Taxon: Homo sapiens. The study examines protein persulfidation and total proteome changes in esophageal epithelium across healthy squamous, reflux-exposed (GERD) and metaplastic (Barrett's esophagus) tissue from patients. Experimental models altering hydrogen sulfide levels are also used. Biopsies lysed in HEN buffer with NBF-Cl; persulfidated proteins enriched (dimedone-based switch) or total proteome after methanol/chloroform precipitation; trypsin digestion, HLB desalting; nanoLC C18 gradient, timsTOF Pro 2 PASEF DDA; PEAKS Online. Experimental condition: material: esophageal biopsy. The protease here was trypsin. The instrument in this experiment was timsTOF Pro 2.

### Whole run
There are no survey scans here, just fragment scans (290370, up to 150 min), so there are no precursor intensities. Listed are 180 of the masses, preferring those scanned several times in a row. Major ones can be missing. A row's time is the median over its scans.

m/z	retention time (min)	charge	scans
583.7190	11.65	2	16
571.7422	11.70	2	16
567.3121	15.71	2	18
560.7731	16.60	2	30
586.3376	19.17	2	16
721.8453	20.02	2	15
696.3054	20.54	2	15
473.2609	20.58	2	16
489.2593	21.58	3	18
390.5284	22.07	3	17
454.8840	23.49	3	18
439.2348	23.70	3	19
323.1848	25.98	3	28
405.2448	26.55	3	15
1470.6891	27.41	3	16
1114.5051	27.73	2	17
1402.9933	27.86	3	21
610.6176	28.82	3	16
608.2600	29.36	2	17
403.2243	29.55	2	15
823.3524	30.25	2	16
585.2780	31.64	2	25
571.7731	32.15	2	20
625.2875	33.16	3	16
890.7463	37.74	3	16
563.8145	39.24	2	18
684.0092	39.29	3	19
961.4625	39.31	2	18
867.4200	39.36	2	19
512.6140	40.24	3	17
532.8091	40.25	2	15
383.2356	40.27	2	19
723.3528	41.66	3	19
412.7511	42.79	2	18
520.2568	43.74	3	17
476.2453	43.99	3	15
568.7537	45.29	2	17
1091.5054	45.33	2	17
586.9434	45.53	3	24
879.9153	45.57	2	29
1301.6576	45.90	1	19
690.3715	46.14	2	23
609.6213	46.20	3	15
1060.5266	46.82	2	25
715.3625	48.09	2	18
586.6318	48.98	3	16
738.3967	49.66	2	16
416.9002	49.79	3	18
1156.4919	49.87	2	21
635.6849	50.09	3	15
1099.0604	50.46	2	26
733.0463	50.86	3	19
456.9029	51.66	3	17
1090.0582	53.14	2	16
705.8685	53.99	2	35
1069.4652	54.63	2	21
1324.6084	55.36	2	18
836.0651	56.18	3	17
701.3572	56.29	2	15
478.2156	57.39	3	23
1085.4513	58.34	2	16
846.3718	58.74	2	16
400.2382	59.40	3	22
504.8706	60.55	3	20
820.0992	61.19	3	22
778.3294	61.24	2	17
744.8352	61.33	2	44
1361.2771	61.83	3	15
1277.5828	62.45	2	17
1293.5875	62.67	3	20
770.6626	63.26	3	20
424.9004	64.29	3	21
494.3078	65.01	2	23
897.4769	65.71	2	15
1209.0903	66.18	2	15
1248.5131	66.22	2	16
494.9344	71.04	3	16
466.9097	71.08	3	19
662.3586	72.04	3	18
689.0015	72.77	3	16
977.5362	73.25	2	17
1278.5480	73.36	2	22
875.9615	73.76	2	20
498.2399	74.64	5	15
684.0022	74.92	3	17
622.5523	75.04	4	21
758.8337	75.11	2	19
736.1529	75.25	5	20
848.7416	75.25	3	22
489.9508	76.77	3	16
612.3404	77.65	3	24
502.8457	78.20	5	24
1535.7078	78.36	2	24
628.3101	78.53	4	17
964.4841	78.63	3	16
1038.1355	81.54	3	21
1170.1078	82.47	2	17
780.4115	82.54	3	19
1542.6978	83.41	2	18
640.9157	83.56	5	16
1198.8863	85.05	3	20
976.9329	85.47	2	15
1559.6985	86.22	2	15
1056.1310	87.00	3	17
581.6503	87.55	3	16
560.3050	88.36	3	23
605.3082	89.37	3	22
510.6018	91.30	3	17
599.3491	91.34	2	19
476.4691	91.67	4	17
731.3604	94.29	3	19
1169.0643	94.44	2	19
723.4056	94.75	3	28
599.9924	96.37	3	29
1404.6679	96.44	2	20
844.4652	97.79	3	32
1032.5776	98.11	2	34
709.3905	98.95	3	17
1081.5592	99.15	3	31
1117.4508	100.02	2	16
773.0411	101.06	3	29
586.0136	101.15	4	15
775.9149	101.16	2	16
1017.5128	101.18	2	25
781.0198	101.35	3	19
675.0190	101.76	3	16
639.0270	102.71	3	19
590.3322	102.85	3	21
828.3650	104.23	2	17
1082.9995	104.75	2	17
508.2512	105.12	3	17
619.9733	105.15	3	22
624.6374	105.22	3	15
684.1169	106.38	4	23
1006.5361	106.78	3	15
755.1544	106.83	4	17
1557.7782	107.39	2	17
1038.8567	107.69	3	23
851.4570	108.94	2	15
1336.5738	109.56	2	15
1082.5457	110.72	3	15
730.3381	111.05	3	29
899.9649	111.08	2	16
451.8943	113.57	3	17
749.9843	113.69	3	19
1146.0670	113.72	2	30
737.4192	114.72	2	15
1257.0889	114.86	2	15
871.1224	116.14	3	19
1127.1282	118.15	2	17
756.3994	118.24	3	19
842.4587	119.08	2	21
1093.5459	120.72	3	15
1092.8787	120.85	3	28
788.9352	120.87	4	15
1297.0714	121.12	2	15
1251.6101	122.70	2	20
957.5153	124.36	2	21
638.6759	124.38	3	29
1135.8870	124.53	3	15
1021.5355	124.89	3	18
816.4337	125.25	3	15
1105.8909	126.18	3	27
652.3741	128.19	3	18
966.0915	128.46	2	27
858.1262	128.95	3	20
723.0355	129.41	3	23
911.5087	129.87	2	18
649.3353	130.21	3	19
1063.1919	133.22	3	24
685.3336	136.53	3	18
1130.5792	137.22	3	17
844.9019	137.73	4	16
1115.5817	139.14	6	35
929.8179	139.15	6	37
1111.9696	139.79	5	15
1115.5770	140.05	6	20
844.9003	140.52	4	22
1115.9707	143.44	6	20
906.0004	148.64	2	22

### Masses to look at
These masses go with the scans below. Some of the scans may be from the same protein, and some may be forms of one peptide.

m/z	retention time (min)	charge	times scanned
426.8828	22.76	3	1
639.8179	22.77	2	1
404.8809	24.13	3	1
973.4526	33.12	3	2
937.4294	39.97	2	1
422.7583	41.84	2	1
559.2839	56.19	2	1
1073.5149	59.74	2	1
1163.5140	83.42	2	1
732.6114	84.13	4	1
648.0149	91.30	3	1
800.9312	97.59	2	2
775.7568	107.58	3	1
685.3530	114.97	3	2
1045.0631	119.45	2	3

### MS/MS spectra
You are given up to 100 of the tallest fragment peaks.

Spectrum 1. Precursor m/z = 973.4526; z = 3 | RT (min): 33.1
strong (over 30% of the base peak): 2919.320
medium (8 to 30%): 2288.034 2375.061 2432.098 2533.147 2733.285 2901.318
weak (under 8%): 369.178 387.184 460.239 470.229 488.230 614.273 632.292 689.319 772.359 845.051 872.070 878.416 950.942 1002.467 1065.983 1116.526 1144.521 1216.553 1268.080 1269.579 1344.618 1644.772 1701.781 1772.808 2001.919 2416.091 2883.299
Annotation: 632.292 = b7 | 878.416 = y17-H2O²⁺ | 1216.553 = b13 | 1344.618 = y13 | 614.273 = b7-H2O | 772.359 = b9-H2O
Candidates, best first:
1. ATAAETSASEPEAE[+14.0157]SKAGPKADGEEDEVK (prob. 10%)
2. ATAAETSASE[+14.0157]PEAESKAGPKADGEEDEVK (prob. 10%)
3. ATAAETSASEPE[+14.0157]AESKAGPKADGEEDEVK (prob. 10%)
4. ATAAETSASEPEAESK[+14.0157]AGPKADGEEDEVK (prob. 5%)
The doubt is over which residue is modified.
From: Spliceosome associated factor 3, U4/U6 recycling protein (SART3, Q15020), if the peptide is right

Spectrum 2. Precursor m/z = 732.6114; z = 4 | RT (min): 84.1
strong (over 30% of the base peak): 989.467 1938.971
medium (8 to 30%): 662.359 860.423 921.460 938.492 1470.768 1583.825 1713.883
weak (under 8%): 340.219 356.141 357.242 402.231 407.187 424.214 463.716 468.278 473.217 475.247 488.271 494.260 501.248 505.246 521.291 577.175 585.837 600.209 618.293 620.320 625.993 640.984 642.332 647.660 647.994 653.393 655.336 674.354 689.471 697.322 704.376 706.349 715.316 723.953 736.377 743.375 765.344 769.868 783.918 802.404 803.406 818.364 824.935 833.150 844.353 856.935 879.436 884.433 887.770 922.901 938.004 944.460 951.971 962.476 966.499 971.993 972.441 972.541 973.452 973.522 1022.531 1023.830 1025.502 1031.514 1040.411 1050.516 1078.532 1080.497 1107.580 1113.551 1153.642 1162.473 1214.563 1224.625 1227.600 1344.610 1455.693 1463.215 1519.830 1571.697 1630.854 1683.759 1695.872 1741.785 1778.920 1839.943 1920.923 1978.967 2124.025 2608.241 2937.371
Annotation: 1938.971 = y16 | 989.467 = b9 | 860.423 = b8 | 1583.825 = y13 | 921.460 = y15²⁺ | 662.359 = y11²⁺ | 1470.768 = y12 | 803.406 = b7 | 1519.830 = y13-CH4SO | 674.354 = b6 | 1695.872 = y14-NH3 | 653.393 = y6 | 824.935 = y14-CH4SO²⁺ | 973.452 = b9-NH3 13C | 972.441 = b9-NH3 | 856.935 = y14²⁺ | 340.219 = y3-NH3 | 356.141 = EPE internal | 468.278 = y4-NH3 | 783.918 = y13-NH3²⁺ | 1025.502 = y17-H2O²⁺ | 1224.625 = y10 | 1344.610 = b12
Candidates, best first:
1. KLNFNGEGEPEELM[+15.9949]VDNWRPAQPLK (prob. 90%)
From: Carbonic anhydrase 2 (CA2, P00918)

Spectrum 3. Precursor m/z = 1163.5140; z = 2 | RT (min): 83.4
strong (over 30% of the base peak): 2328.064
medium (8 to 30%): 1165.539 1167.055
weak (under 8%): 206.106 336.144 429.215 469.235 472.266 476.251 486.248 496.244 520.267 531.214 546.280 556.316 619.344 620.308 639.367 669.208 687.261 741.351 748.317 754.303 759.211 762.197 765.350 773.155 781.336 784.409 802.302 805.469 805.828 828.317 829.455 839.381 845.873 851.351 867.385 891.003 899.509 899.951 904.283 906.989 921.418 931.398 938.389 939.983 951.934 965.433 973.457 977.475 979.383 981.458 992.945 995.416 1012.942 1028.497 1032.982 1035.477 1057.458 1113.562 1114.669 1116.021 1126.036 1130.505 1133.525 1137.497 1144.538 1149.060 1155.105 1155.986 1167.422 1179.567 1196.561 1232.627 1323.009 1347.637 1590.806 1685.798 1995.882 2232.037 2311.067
Annotation: no assignments
Candidates, best first: no reliable match

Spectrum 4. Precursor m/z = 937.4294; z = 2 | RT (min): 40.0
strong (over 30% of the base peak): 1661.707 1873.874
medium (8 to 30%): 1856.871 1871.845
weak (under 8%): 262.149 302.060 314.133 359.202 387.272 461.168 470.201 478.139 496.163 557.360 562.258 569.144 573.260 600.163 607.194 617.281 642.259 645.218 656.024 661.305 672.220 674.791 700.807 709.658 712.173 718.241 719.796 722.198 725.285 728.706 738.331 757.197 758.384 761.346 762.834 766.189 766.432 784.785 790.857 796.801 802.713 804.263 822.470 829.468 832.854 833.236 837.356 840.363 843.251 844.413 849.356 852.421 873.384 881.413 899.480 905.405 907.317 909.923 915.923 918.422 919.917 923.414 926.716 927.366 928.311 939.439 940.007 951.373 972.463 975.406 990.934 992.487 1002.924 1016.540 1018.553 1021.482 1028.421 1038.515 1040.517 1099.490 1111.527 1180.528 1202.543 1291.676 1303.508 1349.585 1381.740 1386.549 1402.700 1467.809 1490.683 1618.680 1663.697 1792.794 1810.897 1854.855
Annotation: 1661.707 = y14 | 617.281 = y5 | 359.202 = y3 | 972.463 = y8 | 844.413 = y7 | 262.149 = y2 | 674.791 = y11²⁺ | 314.133 = PTD internal | 461.168 = PTDM[+15.9949] internal
Candidates, best first:
1. IVPTDM[+15.9949]NDQNLEEPSR (prob. 90%)
From: Alpha-1,2-mannosyltransferase ALG9 (ALG9, Q9H6U8)

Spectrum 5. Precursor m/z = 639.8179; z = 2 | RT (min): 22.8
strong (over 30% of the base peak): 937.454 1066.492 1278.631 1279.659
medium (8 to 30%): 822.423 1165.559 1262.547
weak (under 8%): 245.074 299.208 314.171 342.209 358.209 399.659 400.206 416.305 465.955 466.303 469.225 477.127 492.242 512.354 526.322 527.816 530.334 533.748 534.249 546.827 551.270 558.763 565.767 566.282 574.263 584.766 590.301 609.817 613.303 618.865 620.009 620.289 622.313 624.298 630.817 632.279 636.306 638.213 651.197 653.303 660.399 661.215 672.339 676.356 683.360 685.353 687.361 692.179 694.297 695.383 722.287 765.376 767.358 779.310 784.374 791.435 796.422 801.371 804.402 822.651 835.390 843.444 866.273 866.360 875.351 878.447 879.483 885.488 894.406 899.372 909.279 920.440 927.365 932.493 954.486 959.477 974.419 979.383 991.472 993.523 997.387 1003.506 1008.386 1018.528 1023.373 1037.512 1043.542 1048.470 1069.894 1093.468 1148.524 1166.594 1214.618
Annotation: 1066.492 = y8 | 937.454 = y7 | 1165.559 = y9 | 822.423 = y6 | 530.334 = y4 | 1048.470 = y8-H2O | 416.305 = y3 | 630.817 = precursor-H2O²⁺ | 920.440 = y7-NH3 | 533.748 = y8²⁺ | 574.263 = y9-H2O²⁺ | 342.209 = b3 | 974.419 = b8-NH3 | 804.402 = y6-H2O | 469.225 = y7²⁺ | 1148.524 = y9-NH3
Candidates, best first:
1. LVEDM[+31.9898]ENKIR (prob. 90%)
From: F-actin-capping protein subunit beta (CAPZB, P47756)

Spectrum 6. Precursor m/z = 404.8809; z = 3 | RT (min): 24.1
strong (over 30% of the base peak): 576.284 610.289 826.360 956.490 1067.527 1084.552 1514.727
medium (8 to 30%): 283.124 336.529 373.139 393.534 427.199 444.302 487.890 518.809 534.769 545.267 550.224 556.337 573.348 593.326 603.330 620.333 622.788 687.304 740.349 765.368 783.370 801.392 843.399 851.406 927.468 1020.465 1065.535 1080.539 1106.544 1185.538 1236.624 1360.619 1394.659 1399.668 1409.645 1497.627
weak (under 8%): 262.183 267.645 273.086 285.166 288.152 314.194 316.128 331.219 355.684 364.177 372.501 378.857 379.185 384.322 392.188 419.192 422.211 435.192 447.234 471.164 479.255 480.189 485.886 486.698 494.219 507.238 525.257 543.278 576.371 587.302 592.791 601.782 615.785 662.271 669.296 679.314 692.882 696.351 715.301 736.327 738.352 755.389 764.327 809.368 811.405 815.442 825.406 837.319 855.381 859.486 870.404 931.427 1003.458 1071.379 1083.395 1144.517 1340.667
Annotation: 1084.552 = y8 | 956.490 = y7 | 1067.527 = y8-NH3 | 576.284 = y4-NH3 | 843.399 = y6 | 620.333 = b5 | 593.326 = y4 | 825.406 = y6-H2O | 331.219 = y2 | 422.211 = y6²⁺ | 314.194 = y2-NH3 | 288.152 = y4-H2O²⁺
Candidates, best first:
1. KQLSYFDRR (prob. 70%)
From: Tight junction protein 1 (TJP1, Q07157), if the peptide is right

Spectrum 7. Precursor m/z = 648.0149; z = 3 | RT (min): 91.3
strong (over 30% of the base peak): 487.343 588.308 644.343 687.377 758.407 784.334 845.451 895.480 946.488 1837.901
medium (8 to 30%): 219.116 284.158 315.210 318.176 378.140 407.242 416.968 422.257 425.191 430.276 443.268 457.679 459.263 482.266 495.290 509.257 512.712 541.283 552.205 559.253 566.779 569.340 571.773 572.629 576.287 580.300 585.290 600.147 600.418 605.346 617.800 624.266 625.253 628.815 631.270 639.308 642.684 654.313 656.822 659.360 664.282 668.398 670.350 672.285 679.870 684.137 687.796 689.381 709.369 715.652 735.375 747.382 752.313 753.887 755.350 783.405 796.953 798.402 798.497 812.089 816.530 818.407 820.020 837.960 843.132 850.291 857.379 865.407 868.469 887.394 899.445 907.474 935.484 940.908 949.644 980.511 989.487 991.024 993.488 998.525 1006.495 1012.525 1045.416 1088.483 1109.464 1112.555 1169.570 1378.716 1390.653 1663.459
Annotation: no assignments
Candidates, best first: unidentified

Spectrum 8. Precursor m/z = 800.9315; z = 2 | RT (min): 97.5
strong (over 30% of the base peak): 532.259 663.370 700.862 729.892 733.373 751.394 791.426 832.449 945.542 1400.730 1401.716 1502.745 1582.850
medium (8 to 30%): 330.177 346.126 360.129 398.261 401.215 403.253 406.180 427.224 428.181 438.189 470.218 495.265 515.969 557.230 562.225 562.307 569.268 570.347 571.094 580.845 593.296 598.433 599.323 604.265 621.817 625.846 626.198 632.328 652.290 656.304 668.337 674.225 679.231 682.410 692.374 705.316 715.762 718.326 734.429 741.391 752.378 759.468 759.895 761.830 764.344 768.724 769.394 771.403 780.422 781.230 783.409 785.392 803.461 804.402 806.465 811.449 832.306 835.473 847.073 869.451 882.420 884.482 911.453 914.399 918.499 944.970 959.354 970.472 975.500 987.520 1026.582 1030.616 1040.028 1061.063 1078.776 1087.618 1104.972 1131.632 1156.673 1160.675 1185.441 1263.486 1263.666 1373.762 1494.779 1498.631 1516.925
Annotation: 945.542 = y9 | 700.862 = y13²⁺ | 1400.730 = y13 | 832.449 = y8 | 733.373 = y7 | 751.394 = y14²⁺ | 632.328 = y6 | 1131.632 = y10 | 656.304 = b6 | 741.391 = a7 | 668.337 = PDGWLV internal | 769.394 = b7 | 470.218 = b5 | 569.268 = PDGWL internal
Candidates, best first:
1. VTPDGWLVTAEGLSR (prob. 90%)
From: Protocadherin Fat 2 (FAT2, Q9NYQ8)

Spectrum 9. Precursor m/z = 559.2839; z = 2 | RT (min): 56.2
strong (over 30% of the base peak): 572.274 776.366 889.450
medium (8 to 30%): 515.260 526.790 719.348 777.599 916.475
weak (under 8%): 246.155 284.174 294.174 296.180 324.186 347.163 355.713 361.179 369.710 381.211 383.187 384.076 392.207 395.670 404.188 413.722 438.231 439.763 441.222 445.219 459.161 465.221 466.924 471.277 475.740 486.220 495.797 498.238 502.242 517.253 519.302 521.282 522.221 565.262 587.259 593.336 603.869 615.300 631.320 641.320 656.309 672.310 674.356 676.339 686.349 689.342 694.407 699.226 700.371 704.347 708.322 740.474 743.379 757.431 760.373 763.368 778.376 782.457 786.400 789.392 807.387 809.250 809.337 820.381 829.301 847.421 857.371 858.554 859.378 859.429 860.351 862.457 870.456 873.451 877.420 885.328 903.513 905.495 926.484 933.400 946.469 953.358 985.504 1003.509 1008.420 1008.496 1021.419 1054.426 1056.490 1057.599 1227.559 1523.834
Annotation: 776.366 = y8 | 572.274 = y6 | 889.450 = y9 | 719.348 = y7 | 515.260 = y5 | 498.238 = y5-NH3 | 324.186 = b3-H2O | 381.211 = b4-H2O | 246.155 = y2 | 361.179 = y3
Candidates, best first:
1. EVLGFGGPDAR (prob. 99%)
From: 1-phosphatidylinositol 4,5-bisphosphate phosphodiesterase beta-3 (PLCB3, Q01970)

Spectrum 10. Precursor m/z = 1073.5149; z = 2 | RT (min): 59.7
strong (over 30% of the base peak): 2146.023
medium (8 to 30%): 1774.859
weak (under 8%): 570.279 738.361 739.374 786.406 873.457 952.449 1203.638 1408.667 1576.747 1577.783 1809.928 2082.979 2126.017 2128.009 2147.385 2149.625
Annotation: 2146.023 = precursor | 1774.859 = y17 | 1408.667 = y13 | 1576.747 = y15 | 738.361 = b7 | 952.449 = y18²⁺ | 570.279 = b5 | 786.406 = y7 | 873.457 = y8
Candidates, best first:
1. LEEPTPAPSTSYSPQADSLR (prob. 90%)
From: Tight junction protein 1 (TJP1, Q07157)

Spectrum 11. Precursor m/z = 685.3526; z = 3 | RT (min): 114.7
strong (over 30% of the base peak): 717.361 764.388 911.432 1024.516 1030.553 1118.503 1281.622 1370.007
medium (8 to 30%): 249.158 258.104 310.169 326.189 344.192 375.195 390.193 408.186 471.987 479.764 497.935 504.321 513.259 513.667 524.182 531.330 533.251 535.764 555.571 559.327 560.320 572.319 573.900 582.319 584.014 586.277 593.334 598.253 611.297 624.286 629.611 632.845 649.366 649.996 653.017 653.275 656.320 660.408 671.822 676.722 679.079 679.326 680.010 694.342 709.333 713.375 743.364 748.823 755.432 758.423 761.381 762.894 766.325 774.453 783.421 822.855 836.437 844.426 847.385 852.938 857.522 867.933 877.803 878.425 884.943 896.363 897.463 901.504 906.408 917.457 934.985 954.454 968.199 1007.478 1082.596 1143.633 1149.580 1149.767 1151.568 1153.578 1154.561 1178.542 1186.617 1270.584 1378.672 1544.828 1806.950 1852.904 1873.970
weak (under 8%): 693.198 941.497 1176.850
Annotation: 911.432 = y7 | 1030.553 = b9 | 764.388 = y6 | 1024.516 = y8 | 1281.622 = y10 | 649.366 = y5 | 934.985 = y15²⁺ | 572.319 = b10²⁺ | 1544.828 = y13-CH4SO | 559.327 = b5 | 755.432 = b7-H2O | 694.342 = b12-H2O²⁺ | 1143.633 = b10 | 531.330 = a5 | 1007.478 = y8-NH3
Candidates, best first:
1. GKPYLTLEQLM[+15.9949]DFINQK (prob. 90%)
From: 1-phosphatidylinositol 4,5-bisphosphate phosphodiesterase beta-3 (PLCB3, Q01970)

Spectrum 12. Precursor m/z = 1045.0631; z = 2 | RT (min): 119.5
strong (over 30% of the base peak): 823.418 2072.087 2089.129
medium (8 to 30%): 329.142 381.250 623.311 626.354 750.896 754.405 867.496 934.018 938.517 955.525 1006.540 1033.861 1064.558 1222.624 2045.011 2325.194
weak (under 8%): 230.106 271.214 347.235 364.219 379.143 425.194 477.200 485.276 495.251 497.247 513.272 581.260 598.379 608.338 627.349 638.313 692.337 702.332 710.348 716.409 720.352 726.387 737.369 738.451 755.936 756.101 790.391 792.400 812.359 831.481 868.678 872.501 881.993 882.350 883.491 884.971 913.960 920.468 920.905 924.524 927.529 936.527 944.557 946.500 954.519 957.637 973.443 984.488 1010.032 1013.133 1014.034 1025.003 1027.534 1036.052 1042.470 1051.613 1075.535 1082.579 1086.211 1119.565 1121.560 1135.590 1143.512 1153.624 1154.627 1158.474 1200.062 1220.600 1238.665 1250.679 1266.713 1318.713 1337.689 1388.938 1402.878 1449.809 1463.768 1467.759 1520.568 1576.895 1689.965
Annotation: 626.354 = b5 | 1222.624 = y10 | 867.496 = b7 | 1006.540 = y8 | 608.338 = b5-H2O | 513.272 = b4 | 1463.768 = y12 | 1337.689 = b11-NH3 | 485.276 = a4 | 737.369 = b12-H2O²⁺ | 1036.052 = precursor-H2O²⁺
Candidates, best first:
1. REVQLLQESDRHPNVLR (prob. 90%)
From: Serine/threonine-protein kinase/endoribonuclease IRE2 (ERN2, Q76MJ5)

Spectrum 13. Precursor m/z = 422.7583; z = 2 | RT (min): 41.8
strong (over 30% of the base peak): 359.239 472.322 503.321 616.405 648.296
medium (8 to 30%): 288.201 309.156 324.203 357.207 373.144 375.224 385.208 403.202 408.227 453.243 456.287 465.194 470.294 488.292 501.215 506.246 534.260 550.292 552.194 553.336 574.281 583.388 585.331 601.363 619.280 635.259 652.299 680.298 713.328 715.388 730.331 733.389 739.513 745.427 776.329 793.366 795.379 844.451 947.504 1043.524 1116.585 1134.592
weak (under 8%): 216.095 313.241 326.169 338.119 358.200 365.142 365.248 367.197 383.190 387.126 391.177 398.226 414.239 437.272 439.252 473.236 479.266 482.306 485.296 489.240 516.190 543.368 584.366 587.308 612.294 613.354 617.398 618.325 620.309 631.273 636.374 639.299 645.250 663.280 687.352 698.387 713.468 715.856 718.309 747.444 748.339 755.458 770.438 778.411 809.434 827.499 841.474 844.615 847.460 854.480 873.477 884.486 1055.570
Annotation: 616.405 = y5 | 503.321 = y4 | 585.331 = b5 | 375.224 = y3 | 470.294 = b4 | 358.200 = y3-NH3 | 365.248 = y6²⁺
Candidates, best first:
1. DLIKDLK (prob. 75%)
From: Annexin A11 (ANXA11, P50995) (or a close relative), if the peptide is right

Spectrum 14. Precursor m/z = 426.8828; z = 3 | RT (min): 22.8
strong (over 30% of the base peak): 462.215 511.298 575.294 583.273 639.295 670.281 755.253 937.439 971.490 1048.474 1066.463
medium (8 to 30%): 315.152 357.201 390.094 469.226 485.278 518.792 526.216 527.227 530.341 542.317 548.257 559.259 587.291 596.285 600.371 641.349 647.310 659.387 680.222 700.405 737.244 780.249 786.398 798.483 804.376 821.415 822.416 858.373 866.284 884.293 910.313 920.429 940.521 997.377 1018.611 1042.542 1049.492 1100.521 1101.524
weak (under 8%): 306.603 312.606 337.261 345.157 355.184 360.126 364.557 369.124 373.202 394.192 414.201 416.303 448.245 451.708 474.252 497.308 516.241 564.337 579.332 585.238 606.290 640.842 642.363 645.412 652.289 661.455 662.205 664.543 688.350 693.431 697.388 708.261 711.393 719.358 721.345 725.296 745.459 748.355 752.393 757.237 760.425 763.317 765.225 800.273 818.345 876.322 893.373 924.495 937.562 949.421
The same neutral mass as scan 5, in a different charge state and at about the same time. Shared peaks include scan 5's y3, y4, y6, y7 and y7²⁺.
Annotation: 937.439 = y7 | 1066.463 = y8 | 1048.474 = y8-H2O | 583.273 = y9²⁺ | 530.341 = y4 | 659.387 = y5 | 920.429 = y7-NH3 | 469.226 = y7²⁺ | 822.416 = y6 | 642.363 = y5-NH3 | 416.303 = y3
Candidates, best first:
1. LVEDM[+31.9898]ENKIR (prob. 90%)
From: F-actin-capping protein subunit beta (CAPZB, P47756)

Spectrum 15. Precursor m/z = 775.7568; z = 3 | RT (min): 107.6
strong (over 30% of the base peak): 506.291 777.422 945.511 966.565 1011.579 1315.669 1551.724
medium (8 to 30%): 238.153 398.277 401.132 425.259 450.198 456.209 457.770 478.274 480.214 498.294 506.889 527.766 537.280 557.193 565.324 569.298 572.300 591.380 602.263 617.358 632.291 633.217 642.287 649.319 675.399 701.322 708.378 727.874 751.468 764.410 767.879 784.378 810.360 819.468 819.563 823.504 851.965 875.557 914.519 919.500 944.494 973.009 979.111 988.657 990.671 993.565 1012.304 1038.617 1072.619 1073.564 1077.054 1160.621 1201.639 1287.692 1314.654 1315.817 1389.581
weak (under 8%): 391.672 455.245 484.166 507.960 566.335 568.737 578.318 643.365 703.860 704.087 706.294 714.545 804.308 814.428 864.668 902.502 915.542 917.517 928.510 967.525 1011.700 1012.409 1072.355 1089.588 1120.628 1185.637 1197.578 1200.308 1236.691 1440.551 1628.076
Annotation: 1011.579 = y9 | 506.291 = y9²⁺ | 851.965 = y15²⁺ | 617.358 = y5 | 993.565 = y9-H2O | 914.519 = y8 | 450.198 = b5-NH3 | 649.319 = b13-NH3²⁺ | 457.770 = y8²⁺ | 1314.654 = b13 | 527.766 = b11-H2O²⁺ | 944.494 = b10 | 1236.691 = y11-NH3 | 1185.637 = b12
Candidates, best first:
1. [+42.0106]-AGAQPGVHALQLEPPTVVETLR (prob. 90%)
From: 1-phosphatidylinositol 4,5-bisphosphate phosphodiesterase beta-3 (PLCB3, Q01970)

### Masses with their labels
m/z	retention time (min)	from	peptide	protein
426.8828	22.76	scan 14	LVEDM[+31.9898]ENKIR	CAPZB
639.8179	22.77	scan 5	LVEDM[+31.9898]ENKIR	CAPZB
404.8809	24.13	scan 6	KQLSYFDRR (uncertain)	TJP1, if the peptide is right
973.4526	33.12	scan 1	ATAAETSASEPEAE[+14.0157]SKAGPKADGEEDEVK (only a guess)	SART3, if the peptide is right
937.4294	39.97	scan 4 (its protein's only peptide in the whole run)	IVPTDM[+15.9949]NDQNLEEPSR	ALG9 (rests on one peptide)
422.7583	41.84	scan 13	DLIKDLK (uncertain)	ANXA11 (or a close relative), if the peptide is right
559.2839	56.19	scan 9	EVLGFGGPDAR	PLCB3
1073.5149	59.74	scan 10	LEEPTPAPSTSYSPQADSLR	TJP1
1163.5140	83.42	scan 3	not assigned	-
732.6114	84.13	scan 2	KLNFNGEGEPEELM[+15.9949]VDNWRPAQPLK	CA2
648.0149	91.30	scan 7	not assigned	-
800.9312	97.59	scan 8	VTPDGWLVTAEGLSR	FAT2
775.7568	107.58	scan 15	[+42.0106]-AGAQPGVHALQLEPPTVVETLR	PLCB3
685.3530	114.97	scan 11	GKPYLTLEQLM[+15.9949]DFINQK	PLCB3
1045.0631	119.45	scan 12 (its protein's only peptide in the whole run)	REVQLLQESDRHPNVLR	ERN2 (rests on one peptide)

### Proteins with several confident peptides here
- Scans 9, 11 and 15: 3 peptides of 1-phosphatidylinositol 4,5-bisphosphate phosphodiesterase beta-3 (PLCB3, Q01970). These scans cover residues 2-23, 88-98 and 237-253 of its 1234 residues.